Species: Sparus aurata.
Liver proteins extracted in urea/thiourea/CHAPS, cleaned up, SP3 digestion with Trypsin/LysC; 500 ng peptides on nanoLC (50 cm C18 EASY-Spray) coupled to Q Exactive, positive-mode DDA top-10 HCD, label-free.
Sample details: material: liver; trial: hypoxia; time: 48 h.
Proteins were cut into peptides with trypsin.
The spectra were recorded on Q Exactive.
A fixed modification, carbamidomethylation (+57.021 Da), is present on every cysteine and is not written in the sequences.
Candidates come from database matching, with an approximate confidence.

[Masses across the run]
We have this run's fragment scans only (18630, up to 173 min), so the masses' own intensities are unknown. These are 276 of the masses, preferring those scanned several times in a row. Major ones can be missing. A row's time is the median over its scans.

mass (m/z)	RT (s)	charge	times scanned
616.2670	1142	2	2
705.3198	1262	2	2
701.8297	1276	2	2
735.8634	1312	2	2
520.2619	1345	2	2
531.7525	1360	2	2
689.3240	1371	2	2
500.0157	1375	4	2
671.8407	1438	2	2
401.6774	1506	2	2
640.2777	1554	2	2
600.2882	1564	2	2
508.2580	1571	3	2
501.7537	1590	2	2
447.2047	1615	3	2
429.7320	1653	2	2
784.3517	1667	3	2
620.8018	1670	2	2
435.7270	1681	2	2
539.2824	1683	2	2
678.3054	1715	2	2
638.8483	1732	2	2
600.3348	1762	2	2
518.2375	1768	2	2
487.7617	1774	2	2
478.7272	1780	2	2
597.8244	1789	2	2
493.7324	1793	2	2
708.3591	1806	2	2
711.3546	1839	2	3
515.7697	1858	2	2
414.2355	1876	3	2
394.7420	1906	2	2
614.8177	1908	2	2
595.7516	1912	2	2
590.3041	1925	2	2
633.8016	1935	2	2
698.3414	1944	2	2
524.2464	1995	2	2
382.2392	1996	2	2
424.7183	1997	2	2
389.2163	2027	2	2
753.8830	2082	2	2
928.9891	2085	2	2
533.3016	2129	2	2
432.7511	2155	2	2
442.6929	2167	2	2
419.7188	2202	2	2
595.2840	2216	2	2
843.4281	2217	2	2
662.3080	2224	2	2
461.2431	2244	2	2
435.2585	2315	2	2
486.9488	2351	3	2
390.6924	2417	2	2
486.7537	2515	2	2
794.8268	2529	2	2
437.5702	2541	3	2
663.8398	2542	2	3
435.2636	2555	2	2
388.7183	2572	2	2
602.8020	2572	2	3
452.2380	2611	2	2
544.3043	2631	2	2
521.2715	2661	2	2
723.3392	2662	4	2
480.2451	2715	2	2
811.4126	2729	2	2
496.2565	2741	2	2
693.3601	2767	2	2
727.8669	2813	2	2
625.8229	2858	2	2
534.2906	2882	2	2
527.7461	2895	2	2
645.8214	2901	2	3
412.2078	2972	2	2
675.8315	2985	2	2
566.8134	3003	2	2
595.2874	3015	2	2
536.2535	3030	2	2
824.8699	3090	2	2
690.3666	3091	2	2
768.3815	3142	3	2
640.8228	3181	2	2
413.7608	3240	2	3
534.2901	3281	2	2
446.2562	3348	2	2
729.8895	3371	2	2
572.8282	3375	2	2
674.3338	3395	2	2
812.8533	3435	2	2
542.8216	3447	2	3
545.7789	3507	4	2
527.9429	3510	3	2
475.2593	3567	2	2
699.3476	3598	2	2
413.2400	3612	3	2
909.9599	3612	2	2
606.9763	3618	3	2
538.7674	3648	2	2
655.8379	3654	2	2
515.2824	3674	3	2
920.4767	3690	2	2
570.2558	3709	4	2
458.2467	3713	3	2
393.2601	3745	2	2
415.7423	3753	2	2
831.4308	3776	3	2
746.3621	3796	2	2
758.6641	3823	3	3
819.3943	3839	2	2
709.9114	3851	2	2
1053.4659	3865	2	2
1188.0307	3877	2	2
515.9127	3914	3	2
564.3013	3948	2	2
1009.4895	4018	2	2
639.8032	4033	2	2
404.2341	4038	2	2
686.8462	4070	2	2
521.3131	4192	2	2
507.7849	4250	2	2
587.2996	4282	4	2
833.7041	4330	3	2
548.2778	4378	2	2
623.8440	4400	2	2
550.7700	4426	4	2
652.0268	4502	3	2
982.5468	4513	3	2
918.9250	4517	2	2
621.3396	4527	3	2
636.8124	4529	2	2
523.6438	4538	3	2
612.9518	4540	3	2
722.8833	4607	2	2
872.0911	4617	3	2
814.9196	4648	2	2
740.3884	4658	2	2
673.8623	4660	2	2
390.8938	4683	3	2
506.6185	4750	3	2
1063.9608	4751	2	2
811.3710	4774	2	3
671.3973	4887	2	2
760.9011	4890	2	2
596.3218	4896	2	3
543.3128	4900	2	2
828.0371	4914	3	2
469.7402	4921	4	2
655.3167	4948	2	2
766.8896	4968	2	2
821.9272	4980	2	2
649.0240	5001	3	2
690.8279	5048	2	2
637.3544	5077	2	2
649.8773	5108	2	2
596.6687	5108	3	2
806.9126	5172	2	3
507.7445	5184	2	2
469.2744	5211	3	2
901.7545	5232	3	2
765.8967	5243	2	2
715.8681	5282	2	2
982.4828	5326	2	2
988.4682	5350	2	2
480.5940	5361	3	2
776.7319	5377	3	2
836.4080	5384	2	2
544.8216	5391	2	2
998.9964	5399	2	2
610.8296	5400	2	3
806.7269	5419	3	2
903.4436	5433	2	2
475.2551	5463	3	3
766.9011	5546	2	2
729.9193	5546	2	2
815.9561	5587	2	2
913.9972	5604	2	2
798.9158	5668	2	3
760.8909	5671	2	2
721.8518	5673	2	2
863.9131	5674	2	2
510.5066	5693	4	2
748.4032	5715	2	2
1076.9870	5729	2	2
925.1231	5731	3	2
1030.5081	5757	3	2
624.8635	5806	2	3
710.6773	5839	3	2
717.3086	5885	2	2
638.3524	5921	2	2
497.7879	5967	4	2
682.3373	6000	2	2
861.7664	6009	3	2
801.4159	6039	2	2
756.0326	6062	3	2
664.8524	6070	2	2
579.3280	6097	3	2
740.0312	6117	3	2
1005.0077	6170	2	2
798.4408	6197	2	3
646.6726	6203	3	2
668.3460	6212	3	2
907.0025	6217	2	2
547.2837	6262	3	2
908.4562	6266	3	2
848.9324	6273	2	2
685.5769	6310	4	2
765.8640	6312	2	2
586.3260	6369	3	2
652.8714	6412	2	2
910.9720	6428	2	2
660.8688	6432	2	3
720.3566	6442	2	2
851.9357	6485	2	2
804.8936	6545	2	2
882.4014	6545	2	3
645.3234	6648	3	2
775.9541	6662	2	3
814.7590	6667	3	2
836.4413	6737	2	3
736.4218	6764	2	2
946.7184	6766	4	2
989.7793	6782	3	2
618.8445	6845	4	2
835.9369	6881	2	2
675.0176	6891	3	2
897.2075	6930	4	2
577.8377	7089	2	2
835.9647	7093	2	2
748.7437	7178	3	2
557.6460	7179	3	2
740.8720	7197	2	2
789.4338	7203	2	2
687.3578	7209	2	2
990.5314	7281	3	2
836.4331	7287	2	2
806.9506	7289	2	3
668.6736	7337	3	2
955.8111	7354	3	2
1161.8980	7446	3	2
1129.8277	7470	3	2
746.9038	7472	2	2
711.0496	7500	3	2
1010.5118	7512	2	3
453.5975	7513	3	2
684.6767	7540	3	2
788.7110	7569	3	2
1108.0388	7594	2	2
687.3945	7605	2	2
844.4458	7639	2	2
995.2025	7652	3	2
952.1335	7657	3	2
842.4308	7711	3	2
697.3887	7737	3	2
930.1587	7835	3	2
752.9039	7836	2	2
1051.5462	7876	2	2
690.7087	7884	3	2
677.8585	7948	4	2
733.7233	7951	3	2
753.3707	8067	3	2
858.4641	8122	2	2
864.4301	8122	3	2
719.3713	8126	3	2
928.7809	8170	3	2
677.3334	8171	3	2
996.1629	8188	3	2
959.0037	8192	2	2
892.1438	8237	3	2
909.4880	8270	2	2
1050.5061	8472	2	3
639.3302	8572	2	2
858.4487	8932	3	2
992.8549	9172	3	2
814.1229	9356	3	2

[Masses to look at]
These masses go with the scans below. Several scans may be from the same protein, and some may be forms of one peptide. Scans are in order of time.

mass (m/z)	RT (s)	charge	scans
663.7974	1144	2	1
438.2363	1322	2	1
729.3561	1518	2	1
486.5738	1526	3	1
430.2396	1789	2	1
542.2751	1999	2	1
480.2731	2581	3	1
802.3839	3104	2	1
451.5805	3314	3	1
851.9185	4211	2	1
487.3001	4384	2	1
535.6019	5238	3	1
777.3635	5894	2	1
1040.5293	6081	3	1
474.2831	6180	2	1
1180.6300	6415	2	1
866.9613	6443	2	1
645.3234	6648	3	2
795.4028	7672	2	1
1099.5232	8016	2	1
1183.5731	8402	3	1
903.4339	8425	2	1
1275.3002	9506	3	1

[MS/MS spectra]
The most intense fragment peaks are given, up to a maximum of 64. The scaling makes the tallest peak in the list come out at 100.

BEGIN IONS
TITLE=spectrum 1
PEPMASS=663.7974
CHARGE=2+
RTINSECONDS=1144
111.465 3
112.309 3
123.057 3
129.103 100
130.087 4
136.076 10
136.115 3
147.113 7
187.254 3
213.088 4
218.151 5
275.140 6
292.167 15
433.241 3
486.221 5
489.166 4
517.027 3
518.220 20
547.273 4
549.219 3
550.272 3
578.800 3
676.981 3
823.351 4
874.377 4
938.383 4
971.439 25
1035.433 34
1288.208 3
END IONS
Sequences that fit:
1. YKPDM(+15.99)EEEAAK (0.99)
Protein: Proteasome subunit beta (PSMB7, A0A671XMX3)
Fragment ions:
y1-H2O 129.103
y1-NH3 130.087
immonium Y 136.076
y1 147.113
y2 218.151
b2-NH3 275.140
b2 292.167
y9-CH4SO++ 486.221
internal-PDM(+15.99)E 489.166
y9++ 518.220
y5 547.273
y7 823.351
y8-CH4SO 874.377
y8 938.383
y9-CH4SO 971.439
y9 1035.433

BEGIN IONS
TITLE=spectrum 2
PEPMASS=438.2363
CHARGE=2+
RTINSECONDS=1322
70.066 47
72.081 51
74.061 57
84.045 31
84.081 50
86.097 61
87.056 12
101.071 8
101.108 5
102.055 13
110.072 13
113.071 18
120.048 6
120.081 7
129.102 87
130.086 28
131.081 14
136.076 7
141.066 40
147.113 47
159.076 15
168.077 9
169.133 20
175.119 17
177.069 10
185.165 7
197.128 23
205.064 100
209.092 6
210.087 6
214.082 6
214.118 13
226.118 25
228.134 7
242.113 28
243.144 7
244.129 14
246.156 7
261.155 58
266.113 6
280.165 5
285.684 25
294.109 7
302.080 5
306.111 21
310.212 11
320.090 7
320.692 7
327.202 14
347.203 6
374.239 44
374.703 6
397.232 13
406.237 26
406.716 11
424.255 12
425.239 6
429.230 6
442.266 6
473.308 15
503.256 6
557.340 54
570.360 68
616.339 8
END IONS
Sequences that fit:
1. M(+15.99)GTPVLNK (0.99)
Protein: phosphoenolpyruvate carboxykinase (GTP) (LOC115570473, A0A671VLK4)
Fragment ions:
immonium P 70.066
immonium V 72.081
immonium T 74.061
immonium K-NH3 84.081
immonium L/I 86.097
immonium N 87.056
immonium K 101.108
a1 120.048
y1-H2O 129.102
y1-NH3 130.086
internal-GT-CO 131.081
b2-CH4SO 141.066
y1 147.113
internal-GT 159.076
internal-PV-CO 169.133
a2 177.069
internal-PV 197.128
b2 205.064
internal-LN 228.134
b3-CH4SO 242.113
y2-H2O 243.144
y2-NH3 244.129
y2 261.155
y5++ 285.684
b3 306.111
internal-PVL 310.212
y6-H2O++ 327.202
y3 374.239
parent-CH4SO++ 406.237
internal-PVLN 424.255
parent-H2O++ 429.230
y4 473.308
y5 570.360

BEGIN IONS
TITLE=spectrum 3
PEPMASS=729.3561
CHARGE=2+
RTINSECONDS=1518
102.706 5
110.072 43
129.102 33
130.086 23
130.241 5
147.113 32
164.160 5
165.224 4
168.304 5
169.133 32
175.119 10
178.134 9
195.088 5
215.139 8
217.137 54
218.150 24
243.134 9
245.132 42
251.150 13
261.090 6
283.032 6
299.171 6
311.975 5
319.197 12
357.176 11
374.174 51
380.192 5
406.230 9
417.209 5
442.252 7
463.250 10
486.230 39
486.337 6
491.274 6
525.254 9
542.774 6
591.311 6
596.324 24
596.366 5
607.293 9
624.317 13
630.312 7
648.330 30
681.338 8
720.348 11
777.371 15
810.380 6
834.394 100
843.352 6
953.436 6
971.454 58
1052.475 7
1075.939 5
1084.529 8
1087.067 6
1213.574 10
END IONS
Sequences that fit:
1. LMELHGEGGAGSTAK (0.99)
Protein: Small ribosomal subunit protein eS1 (RPS3A, A0A671TUS6)
Fragment ions:
immonium H 110.072
y1-H2O 129.102
y1-NH3 130.086
y1 147.113
internal-HG 195.088
internal-EL-CO 215.139
a2 217.137
y2 218.150
internal-EL 243.134
b2 245.132
internal-LH 251.150
internal-ME 261.090
y3 319.197
b3 374.174
internal-ELH 380.192
y4 406.230
y5 463.250
y11++ 486.230
y12++ 542.774
y7 591.311
a5 596.324
y13++ 607.293
b5 624.317
y8 648.330
b6 681.338
parent-H2O++ 720.348
y9 777.371
b7 810.380
y10 834.394
y11-H2O 953.436
y11 971.454
b11 1052.475
y12 1084.529
y13 1213.574

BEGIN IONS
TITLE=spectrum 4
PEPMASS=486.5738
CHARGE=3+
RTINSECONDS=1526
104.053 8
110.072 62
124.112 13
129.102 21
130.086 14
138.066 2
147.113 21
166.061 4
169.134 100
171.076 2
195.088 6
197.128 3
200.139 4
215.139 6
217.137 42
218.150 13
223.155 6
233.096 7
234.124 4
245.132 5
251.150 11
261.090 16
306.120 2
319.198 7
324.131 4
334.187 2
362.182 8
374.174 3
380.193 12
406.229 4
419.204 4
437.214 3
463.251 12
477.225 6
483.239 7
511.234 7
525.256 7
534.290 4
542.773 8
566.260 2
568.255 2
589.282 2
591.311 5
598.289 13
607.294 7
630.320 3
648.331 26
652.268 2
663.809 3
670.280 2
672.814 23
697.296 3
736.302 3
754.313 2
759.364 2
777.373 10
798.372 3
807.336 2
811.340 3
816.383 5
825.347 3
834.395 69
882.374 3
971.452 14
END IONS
Same neutral mass as scan 3, at another charge and at about the same time. The peaks in common include scan 3's y5, y7, y8, y9, y10, y11, y12++ and y13++.
Sequences that fit:
1. LMELHGEGGAGSTAK (0.99)
Protein: Small ribosomal subunit protein eS1 (RPS3A, A0A671TUS6)
Fragment ions:
immonium M 104.053
immonium H 110.072
y1-H2O 129.102
y1-NH3 130.086
y1 147.113
internal-HG 195.088
y2-H2O 200.139
a2 217.137
y2 218.150
internal-LH-CO 223.155
internal-ME-CO 233.096
b2 245.132
internal-LH 251.150
internal-ME 261.090
internal-HGE-H2O 306.120
y3 319.198
internal-HGE 324.131
y12+++ 362.182
b3 374.174
internal-ELH 380.193
y4 406.229
internal-ELHG 437.214
y5 463.251
y11-H2O++ 477.225
internal-MELH 511.234
y6 534.290
y12++ 542.773
y7 591.311
y13-H2O++ 598.289
y13++ 607.294
y8-H2O 630.320
y8 648.331
y14-H2O++ 663.809
y14++ 672.814
y9-H2O 759.364
y9 777.373
y10-H2O 816.383
y10 834.395
y11 971.452

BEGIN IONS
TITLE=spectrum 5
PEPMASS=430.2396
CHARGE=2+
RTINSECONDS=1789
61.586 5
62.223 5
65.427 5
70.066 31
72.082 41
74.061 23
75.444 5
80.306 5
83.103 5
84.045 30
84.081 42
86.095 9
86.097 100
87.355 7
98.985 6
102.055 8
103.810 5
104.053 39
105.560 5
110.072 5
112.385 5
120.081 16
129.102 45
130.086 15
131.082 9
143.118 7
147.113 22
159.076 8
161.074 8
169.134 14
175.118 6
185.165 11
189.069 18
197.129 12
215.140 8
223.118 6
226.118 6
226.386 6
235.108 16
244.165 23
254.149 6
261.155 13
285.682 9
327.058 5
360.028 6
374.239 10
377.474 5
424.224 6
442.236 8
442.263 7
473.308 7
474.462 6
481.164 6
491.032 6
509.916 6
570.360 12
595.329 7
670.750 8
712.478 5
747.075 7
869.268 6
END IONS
Relative to scan 2, the neutral mass is about 15.99 Da lighter. The peaks in common include that scan's y1, y2, y3, y4, y5 and y5++. Shifted by that mass: scan 2's b2 to 189.069.
Sequences that fit:
1. MGTPVLNK (0.99)
Protein: phosphoenolpyruvate carboxykinase (GTP) (LOC115570473, A0A671VLK4)
Fragment ions:
immonium P 70.066
immonium V 72.082
immonium T 74.061
immonium K-NH3 84.081
immonium L/I 86.097
immonium M 104.053
y1-H2O 129.102
y1-NH3 130.086
internal-GT-CO 131.082
y1 147.113
internal-GT 159.076
a2 161.074
internal-PV-CO 169.134
b2 189.069
internal-PV 197.129
y2 261.155
y5++ 285.682
y3 374.239
y4 473.308
y5 570.360

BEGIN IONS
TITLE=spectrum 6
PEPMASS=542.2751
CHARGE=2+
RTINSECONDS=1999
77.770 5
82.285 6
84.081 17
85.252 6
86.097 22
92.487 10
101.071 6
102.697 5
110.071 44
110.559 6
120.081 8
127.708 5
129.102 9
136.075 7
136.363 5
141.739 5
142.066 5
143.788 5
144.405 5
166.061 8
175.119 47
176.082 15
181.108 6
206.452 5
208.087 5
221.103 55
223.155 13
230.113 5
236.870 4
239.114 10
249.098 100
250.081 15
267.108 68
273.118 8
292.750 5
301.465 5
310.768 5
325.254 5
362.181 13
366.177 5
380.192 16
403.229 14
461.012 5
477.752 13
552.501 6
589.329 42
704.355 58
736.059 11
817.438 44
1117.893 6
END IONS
Sequences that fit:
1. EHIDSVLDR (0.99)
Protein: Tubulin alpha chain (TUBA4A, A0A671YEZ2)
Fragment ions:
immonium L/I 86.097
immonium H 110.071
y1 175.119
a2 239.114
b2-H2O 249.098
b2 267.108
y2-NH3 273.118
b3-H2O 362.181
internal-HID 366.177
b3 380.192
y3 403.229
y8++ 477.752
y5 589.329
y6 704.355
y7 817.438

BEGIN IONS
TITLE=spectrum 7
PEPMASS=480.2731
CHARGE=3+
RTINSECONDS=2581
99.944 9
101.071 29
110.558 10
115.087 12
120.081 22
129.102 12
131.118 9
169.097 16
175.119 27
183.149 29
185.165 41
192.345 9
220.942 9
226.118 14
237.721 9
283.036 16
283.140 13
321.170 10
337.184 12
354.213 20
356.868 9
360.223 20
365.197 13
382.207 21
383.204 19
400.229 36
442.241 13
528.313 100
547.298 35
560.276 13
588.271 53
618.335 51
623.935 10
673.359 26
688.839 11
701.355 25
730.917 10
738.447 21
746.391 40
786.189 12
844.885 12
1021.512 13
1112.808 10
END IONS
Sequences that fit:
1. SQRDTIPIPAGGVK (0.90)
Protein: phosphoenolpyruvate carboxykinase (GTP) (LOC115570473, A0A671VLK4)
Fragment ions:
immonium Q 101.071
y1-H2O 129.102
internal-PAG 226.118
internal-PAGG 283.140
y4 360.223
internal-PAGGV 382.207
y6 528.313
a5 560.276
b5 588.271
a6 673.359
b6 701.355
y8 738.447

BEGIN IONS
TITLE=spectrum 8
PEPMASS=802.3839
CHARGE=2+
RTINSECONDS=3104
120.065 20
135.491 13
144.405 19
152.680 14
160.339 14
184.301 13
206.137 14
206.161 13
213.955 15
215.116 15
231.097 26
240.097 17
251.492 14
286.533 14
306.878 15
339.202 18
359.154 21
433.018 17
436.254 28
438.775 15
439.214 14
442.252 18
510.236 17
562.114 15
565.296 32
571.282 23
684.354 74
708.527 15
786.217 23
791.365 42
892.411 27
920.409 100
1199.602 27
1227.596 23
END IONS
Sequences that fit:
1. VERADGYEPPIQET (0.90)
Protein: Small ribosomal subunit protein eS1 (RPS3A, A0A671TUS6)
Fragment ions:
y1 120.065
y2-H2O 231.097
internal-PIQ 339.202
y3-H2O 359.154
internal-PPIQ 436.254
internal-PPIQE 565.296
b5 571.282
y6 684.354
b7 791.365
a8 892.411
b8 920.409
a11 1199.602
b11 1227.596

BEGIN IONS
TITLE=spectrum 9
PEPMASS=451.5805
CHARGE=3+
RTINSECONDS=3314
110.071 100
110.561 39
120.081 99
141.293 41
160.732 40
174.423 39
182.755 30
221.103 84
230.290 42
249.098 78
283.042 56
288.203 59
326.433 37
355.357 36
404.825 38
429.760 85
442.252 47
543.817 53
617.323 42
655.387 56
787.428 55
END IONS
Sequences that fit:
1. EHIDSVLDRIR (0.90)
Protein: Tubulin alpha chain (TUBA4A, A0A671YEZ2)
Fragment ions:
immonium H 110.071
b2-H2O 249.098
y2 288.203
y7++ 429.760
y9++ 543.817
y5-NH3 655.387

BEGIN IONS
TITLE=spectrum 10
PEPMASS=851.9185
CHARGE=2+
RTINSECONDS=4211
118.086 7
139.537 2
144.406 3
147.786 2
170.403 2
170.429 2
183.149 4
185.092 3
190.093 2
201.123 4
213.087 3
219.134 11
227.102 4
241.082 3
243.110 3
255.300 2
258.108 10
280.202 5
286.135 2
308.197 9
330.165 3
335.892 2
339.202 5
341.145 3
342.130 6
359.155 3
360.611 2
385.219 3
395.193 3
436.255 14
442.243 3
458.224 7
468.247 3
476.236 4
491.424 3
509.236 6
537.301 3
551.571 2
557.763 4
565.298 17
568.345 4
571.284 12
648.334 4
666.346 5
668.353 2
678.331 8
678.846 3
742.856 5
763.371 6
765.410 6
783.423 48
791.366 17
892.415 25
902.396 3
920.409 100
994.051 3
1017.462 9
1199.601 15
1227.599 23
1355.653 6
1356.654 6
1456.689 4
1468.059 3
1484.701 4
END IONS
Relative to scan 8, this peptide measures about 99.07 Da heavier. Recurring here: scan 8's b5, b7, b8 and b11. Moved by the same mass: that scan's y1 to 219.134 (y2 here), y6 to 783.423 (y7 here).
Sequences that fit:
1. VERADGYEPPIQETV (0.99)
Protein: Small ribosomal subunit protein eS1 (RPS3A, A0A671TUS6)
Fragment ions:
y1 118.086
a2 201.123
y2 219.134
internal-EP 227.102
internal-QE 258.108
internal-PPI 308.197
y3-H2O 330.165
internal-PIQ 339.202
internal-QET-H2O 341.145
internal-QET 359.155
b3 385.219
internal-PPIQ 436.255
y4-H2O 458.224
internal-PIQE 468.247
y4 476.236
b9++ 509.236
b10++ 557.763
internal-PPIQE 565.298
b5 571.284
internal-PPIQET 666.346
b12++ 678.331
b13++ 742.856
a7 763.371
y7-H2O 765.410
y7 783.423
b7 791.366
a8 892.415
b8-H2O 902.396
b8 920.409
b9 1017.462
a11 1199.601
b11 1227.599
b12 1355.653
b12 iso1 1356.654
b13 1484.701

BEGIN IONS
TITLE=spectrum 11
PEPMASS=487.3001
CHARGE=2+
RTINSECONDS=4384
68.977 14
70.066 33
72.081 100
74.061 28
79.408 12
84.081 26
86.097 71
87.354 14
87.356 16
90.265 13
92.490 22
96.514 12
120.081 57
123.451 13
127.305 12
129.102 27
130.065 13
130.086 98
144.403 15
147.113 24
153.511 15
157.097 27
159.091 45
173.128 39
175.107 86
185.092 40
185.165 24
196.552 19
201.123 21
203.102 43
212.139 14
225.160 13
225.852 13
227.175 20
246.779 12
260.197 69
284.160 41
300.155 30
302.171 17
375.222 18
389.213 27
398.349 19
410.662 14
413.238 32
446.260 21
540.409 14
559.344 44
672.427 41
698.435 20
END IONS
Sequences that fit:
1. TSLLIGELK (0.99)
Protein: Ig-like domain-containing protein (A0A671TM78)
Fragment ions:
a1 74.061
immonium K-NH3 84.081
immonium L/I 86.097
y1-H2O 129.102
y1-NH3 130.086
y1 147.113
y2 260.197
b3-H2O 284.160
internal-IGE 300.155
b3 302.171
internal-LIGE 413.238
y4 446.260
y5 559.344
y6 672.427

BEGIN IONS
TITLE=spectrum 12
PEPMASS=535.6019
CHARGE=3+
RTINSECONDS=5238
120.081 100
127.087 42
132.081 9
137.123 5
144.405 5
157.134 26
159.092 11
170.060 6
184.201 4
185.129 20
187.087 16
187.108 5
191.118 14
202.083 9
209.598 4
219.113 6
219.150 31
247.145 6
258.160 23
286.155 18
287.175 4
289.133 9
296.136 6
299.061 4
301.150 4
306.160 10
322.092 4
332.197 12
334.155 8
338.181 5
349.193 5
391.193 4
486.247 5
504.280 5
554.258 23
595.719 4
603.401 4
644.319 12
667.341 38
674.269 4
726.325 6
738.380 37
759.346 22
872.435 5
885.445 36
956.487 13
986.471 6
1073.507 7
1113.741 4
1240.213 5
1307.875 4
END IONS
Sequences that fit:
1. VWFVSNIDGTHMAK (0.98)
Protein: Glucose-6-phosphate isomerase (GPI, A0A671TGH4)
Fragment ions:
immonium F 120.081
immonium W 159.092
a2 258.160
b2 286.155
internal-GTH 296.136
internal-VSN 301.150
y3 349.193
y4 486.247
y6 644.319
y7 759.346
y8 872.435
y9 986.471
y10 1073.507

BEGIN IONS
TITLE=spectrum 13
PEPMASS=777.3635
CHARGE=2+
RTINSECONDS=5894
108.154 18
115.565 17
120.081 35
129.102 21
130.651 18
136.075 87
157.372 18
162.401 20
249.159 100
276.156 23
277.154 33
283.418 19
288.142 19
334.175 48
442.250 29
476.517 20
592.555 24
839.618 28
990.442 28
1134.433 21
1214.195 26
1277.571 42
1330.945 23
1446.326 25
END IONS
Sequences that fit:
1. YIGMVETFSSYEK (0.80)
2. something unlisted (0.20)
Protein: Si:ch211-93g23.2 (LOC115576828, A0A671Y8Z8), if the peptide is right
Fragment ions:
immonium F 120.081
y1-H2O 129.102
immonium Y 136.075
a2 249.159
y2 276.156
b2 277.154
b3 334.175
y8 990.442
y11 1277.571

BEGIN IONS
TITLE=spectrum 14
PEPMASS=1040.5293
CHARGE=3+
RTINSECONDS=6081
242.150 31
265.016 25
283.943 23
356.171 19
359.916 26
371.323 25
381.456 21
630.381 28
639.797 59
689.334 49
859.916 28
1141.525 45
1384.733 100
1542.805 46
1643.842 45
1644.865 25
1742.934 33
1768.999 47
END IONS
Sequences that fit:
1. GAVDECKPANVHVVTGTPEETANILAGLEK (0.60)
2. something unlisted (0.40)
Protein: phosphoenolpyruvate carboxykinase (GTP) (LOC115570473, A0A671VLK4), if the peptide is right
Fragment ions:
internal-LAG 242.150
y6 630.381
b12++ 639.797
b13++ 689.334
b17-NH3++ 859.916
b11 1141.525
y13 1384.733
y15 1542.805
y16 1643.842
y17 1742.934

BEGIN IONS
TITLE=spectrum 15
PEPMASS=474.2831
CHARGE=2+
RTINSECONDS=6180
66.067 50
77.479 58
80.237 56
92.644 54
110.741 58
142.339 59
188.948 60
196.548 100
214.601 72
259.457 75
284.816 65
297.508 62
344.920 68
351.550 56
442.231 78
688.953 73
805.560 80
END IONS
Sequences that fit: not identified

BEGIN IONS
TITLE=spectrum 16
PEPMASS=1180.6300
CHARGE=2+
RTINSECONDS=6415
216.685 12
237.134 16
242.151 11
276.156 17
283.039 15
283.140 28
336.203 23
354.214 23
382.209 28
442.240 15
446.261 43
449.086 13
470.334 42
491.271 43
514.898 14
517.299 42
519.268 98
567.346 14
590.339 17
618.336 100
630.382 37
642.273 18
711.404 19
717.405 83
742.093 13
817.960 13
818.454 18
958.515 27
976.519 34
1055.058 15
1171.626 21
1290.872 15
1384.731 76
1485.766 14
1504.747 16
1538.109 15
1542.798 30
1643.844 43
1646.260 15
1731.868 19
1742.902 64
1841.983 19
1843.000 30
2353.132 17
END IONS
Sequences that fit:
1. PANVHVVTGTPEETANILAGLEK (0.99)
Protein: phosphoenolpyruvate carboxykinase (GTP) (LOC115570473, A0A671VLK4)
Fragment ions:
internal-VH 237.134
internal-LAG 242.151
y2 276.156
b3 283.140
internal-VHV 336.203
a4 354.214
b4 382.209
y4 446.261
a5 491.271
y5 517.299
b5 519.268
a6 590.339
b6 618.336
y6 630.382
internal-PEETAN 642.273
b7 717.405
b8 818.454
b10-H2O 958.515
b10 976.519
parent-H2O++ 1171.626
y13 1384.731
y15 1542.798
y16 1643.844
y17 1742.902
y18 1841.983
y18 iso1 1843.000

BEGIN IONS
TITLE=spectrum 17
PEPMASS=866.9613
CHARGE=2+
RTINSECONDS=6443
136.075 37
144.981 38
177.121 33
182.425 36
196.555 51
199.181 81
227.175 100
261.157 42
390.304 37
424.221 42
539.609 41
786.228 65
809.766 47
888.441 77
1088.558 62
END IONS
Sequences that fit:
1. IILSSMSLGDDVQLNK (0.90)
Protein: Eukaryotic translation initiation factor 4 gamma, 1a (EIF4G1, A0A671UT41)
Fragment ions:
a2 199.181
b2 227.175
y2 261.157
y8 888.441
y10 1088.558

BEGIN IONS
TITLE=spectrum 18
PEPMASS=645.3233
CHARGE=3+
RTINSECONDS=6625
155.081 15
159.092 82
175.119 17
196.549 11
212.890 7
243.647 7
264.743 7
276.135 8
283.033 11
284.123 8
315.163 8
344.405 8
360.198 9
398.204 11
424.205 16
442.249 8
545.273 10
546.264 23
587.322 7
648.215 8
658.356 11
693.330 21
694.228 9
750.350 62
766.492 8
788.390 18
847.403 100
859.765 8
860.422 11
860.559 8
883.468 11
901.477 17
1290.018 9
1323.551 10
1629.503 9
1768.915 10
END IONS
Sequences that fit:
1. KDPATGAFLWPGFGENAR (0.90)
Protein: phosphoenolpyruvate carboxykinase (GTP) (LOC115570473, A0A671VLK4)
Fragment ions:
internal-PG 155.081
immonium W 159.092
y1 175.119
internal-GAF 276.135
internal-DPA 284.123
y3 360.198
internal-PATGA 398.204
y8++ 424.205
internal-PATGAF 545.273
y5 546.264
y6 693.330
y7 750.350
b8 788.390
y8 847.403
b9-H2O 883.468
b9 901.477

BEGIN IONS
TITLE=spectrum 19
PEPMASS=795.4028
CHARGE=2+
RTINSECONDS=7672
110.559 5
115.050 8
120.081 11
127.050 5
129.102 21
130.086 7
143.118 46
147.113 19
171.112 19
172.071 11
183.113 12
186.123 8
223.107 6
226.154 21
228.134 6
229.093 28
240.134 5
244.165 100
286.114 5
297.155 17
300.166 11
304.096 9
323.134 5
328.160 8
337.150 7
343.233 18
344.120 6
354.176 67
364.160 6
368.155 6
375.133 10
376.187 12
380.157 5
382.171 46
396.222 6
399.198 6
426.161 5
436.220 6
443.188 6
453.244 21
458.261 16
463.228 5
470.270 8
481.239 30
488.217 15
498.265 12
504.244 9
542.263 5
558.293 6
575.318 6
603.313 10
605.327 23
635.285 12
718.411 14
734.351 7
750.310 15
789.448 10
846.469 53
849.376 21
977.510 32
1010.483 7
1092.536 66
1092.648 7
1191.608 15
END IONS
Sequences that fit:
1. GLGGNVDMGALFDVPK (0.99)
Protein: phosphoenolpyruvate carboxykinase (GTP) (LOC115570473, A0A671VLK4)
Fragment ions:
internal-GG 115.050
immonium F 120.081
y1-H2O 129.102
y1-NH3 130.086
a2 143.118
y1 147.113
b2 171.112
internal-GN 172.071
y2-H2O 226.154
b3 228.134
internal-GGN 229.093
y2 244.165
internal-DMG 304.096
internal-GGNV 328.160
y3 343.233
internal-DMGA 375.133
internal-LFD 376.187
b5-NH3 382.171
b5 399.198
y4 458.261
a6 470.270
b6-NH3 481.239
b6 498.265
y5 605.327
y6 718.411
y7 789.448
y8 846.469
y9 977.510
y10 1092.536
y11 1191.608

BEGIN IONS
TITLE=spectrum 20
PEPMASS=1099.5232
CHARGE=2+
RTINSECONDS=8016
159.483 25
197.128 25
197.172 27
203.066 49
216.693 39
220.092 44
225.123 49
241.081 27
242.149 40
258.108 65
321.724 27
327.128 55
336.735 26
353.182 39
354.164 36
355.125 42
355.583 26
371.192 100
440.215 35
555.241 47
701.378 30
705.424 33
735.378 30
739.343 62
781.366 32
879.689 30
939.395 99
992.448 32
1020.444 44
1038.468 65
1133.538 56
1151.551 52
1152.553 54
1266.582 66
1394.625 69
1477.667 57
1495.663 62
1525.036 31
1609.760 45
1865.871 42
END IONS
Sequences that fit:
1. EENLGMHQVLDQTLQELNS (0.90)
Protein: Tropomyosin 4a (TPM4, A0A671VHR7)
Fragment ions:
y2-NH3 203.066
y2 220.092
b2-H2O 241.081
internal-LQ 242.149
internal-QE 258.108
internal-LQE-H2O 353.182
b3-H2O 355.125
internal-LQE 371.192
b13-H2O++ 739.343
b8 939.395
b9-H2O 1020.444
b9 1038.468
b10-H2O 1133.538
b10 1151.551
b10 iso1 1152.553
b11 1266.582
b12 1394.625
b13-H2O 1477.667
b13 1495.663
b16 1865.871

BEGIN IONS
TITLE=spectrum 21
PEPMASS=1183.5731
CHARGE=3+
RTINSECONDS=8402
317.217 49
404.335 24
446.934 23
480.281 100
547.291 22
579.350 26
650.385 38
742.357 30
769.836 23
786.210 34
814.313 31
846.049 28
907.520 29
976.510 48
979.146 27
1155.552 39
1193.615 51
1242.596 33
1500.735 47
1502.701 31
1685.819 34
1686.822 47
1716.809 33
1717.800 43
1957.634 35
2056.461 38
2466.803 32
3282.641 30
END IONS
Sequences that fit:
1. LPQHLSMSNFSTASLAFSEGSYGNDSGLAVYVAK (0.90)
Protein: (S)-2-hydroxy-acid oxidase (hao1, A0A671VAE1)
Fragment ions:
y3 317.217
y4 480.281
y5 579.350
y6 650.385
b14-H2O++ 742.357
y9 907.520
b10 1155.552
y12 1193.615
b11 1242.596
y15 1500.735
b16 1685.819
b16 iso1 1686.822
y17 1716.809
y17 iso1 1717.800

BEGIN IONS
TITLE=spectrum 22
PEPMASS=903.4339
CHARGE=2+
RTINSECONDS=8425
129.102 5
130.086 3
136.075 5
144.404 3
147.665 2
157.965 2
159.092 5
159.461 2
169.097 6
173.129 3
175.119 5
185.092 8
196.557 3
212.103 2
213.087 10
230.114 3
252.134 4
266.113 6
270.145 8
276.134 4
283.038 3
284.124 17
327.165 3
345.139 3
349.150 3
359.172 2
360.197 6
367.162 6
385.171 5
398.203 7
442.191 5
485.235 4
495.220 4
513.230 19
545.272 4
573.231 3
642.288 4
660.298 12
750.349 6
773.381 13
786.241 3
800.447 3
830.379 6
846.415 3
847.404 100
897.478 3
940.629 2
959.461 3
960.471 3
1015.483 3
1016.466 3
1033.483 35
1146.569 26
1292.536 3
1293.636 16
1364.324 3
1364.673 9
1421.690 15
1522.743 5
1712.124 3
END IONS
Compared with scan 18, the neutral mass is about 128.09 Da lighter. Shared peaks include scan 18's y1, y3, y7 and y8. Moved by the same mass: scan 18's b8 to 660.298 (b7 here), b9 to 773.381 (b8 here).
Sequences that fit:
1. DPATGAFLWPGFGENAR (0.99)
Protein: phosphoenolpyruvate carboxykinase (GTP) (LOC115570473, A0A671VLK4)
Fragment ions:
immonium W 159.092
internal-PA 169.097
y1 175.119
a2 185.092
internal-ATG-H2O 212.103
b2 213.087
internal-ATG 230.114
internal-PAT-H2O 252.134
b3-H2O 266.113
internal-PAT 270.145
internal-GAF 276.134
b3 284.124
internal-PATG 327.165
internal-PGFG 359.172
y3 360.197
b4-H2O 367.162
b4 385.171
internal-PATGA 398.203
b5 442.191
a6 485.235
b6-H2O 495.220
b6 513.230
internal-PATGAF 545.272
b7-H2O 642.288
b7 660.298
y7 750.349
b8 773.381
y8-NH3 830.379
y8 847.404
b9 959.461
b9 iso1 960.471
y9-H2O 1015.483
y9-NH3 1016.466
y9 1033.483
y10 1146.569
y11 1293.636
y12 1364.673
y13 1421.690
y14 1522.743

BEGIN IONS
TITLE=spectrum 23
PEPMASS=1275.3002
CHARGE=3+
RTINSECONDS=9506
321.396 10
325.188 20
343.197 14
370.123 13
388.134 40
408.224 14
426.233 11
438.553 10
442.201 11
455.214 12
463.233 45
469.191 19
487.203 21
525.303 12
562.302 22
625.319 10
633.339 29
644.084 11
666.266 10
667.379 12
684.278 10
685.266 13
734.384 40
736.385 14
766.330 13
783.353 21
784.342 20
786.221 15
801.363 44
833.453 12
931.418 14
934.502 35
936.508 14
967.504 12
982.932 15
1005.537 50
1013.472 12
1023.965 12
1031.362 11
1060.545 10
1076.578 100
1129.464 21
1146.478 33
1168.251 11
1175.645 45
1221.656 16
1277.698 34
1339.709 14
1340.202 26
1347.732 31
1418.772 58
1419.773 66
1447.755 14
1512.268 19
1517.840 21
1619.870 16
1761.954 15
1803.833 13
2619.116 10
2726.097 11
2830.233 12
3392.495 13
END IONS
Sequences that fit:
1. EEEVTNVESEPEVEVAATVAATVAATVAATVTAVNMAK + a sodium ion in place of a proton (+21.982 Da) (site open) (0.40)
2. something unlisted (0.60)
Protein: Eukaryotic translation initiation factor 4 gamma, 1a (EIF4G1, A0A671UT41), if the peptide is right
Fragment ions:
internal-VAAT 343.197
b3-H2O 370.123
b3 388.134
y8-H2O++ 408.224
y4 463.233
b4-H2O 469.191
b4 487.203
y5 562.302
y6 633.339
b6-H2O 684.278
b6-NH3 685.266
y7 734.384
b7-H2O 783.353
b7-NH3 784.342
b7 801.363
y8 833.453
y9 934.502
y10 1005.537
y11 1076.578
b10-NH3 1129.464
b10 1146.478
y12 1175.645
y28++ 1339.709
y28++ iso1 1340.202
y14 1347.732
y15 1418.772
y15 iso1 1419.773
y30++ 1447.755
y31++ 1512.268
y16 1517.840

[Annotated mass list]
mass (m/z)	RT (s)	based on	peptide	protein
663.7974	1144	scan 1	YKPDM(+15.99)EEEAAK	PSMB7
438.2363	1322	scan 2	M(+15.99)GTPVLNK	phosphoenolpyruvate carboxykinase (GTP) (A0A671VLK4)
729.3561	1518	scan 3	LMELHGEGGAGSTAK	RPS3A
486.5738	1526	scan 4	LMELHGEGGAGSTAK	RPS3A
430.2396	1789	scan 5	MGTPVLNK	phosphoenolpyruvate carboxykinase (GTP) (A0A671VLK4)
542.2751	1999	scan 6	EHIDSVLDR	TUBA4A
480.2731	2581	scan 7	SQRDTIPIPAGGVK	phosphoenolpyruvate carboxykinase (GTP) (A0A671VLK4)
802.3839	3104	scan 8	VERADGYEPPIQET	RPS3A
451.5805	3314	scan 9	EHIDSVLDRIR	TUBA4A
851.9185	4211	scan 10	VERADGYEPPIQETV	RPS3A
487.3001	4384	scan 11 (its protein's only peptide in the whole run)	TSLLIGELK	Ig-like domain-containing protein (A0A671TM78) (rests on one peptide)
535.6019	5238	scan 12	VWFVSNIDGTHMAK	GPI
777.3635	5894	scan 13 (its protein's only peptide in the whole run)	YIGMVETFSSYEK (uncertain)	Si:ch211-93g23.2 (A0A671Y8Z8), if the peptide is right (rests on one peptide)
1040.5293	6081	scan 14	GAVDECKPANVHVVTGTPEETANILAGLEK (uncertain)	phosphoenolpyruvate carboxykinase (GTP) (A0A671VLK4), if the peptide is right
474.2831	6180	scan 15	not assigned	-
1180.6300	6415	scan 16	PANVHVVTGTPEETANILAGLEK	phosphoenolpyruvate carboxykinase (GTP) (A0A671VLK4)
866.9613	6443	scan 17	IILSSMSLGDDVQLNK	EIF4G1
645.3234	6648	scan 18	KDPATGAFLWPGFGENAR	phosphoenolpyruvate carboxykinase (GTP) (A0A671VLK4)
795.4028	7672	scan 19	GLGGNVDMGALFDVPK	phosphoenolpyruvate carboxykinase (GTP) (A0A671VLK4)
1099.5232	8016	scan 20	EENLGMHQVLDQTLQELNS	TPM4
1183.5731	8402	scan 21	LPQHLSMSNFSTASLAFSEGSYGNDSGLAVYVAK	hao1
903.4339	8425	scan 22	DPATGAFLWPGFGENAR	phosphoenolpyruvate carboxykinase (GTP) (A0A671VLK4)
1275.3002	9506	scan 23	EEEVTNVESEPEVEVAATVAATVAATVAATVTAVNMAK with a sodium ion in place of a proton (+21.982 Da) (unlocalised) (only a guess)	EIF4G1, if the peptide is right

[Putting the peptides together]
- Scans 2, 5, 7, 16, 18, 19 and 22: 6 peptides of phosphoenolpyruvate carboxykinase (GTP) (LOC115570473, A0A671VLK4). These scans cover residues 51-73, 109-122, 188-195, 520-537 and 573-588 of its 627 residues. Scan 14 may belong here too.
- Scans 3, 4, 8 and 10: 3 peptides of Small ribosomal subunit protein eS1 (RPS3A, A0A671TUS6). These scans cover residues 228-242 and 252-266 of its 266 residues.
- Scans 6 and 9: 2 peptides of Tubulin alpha chain (TUBA4A, A0A671YEZ2). These scans cover residues 113-123 of its 449 residues.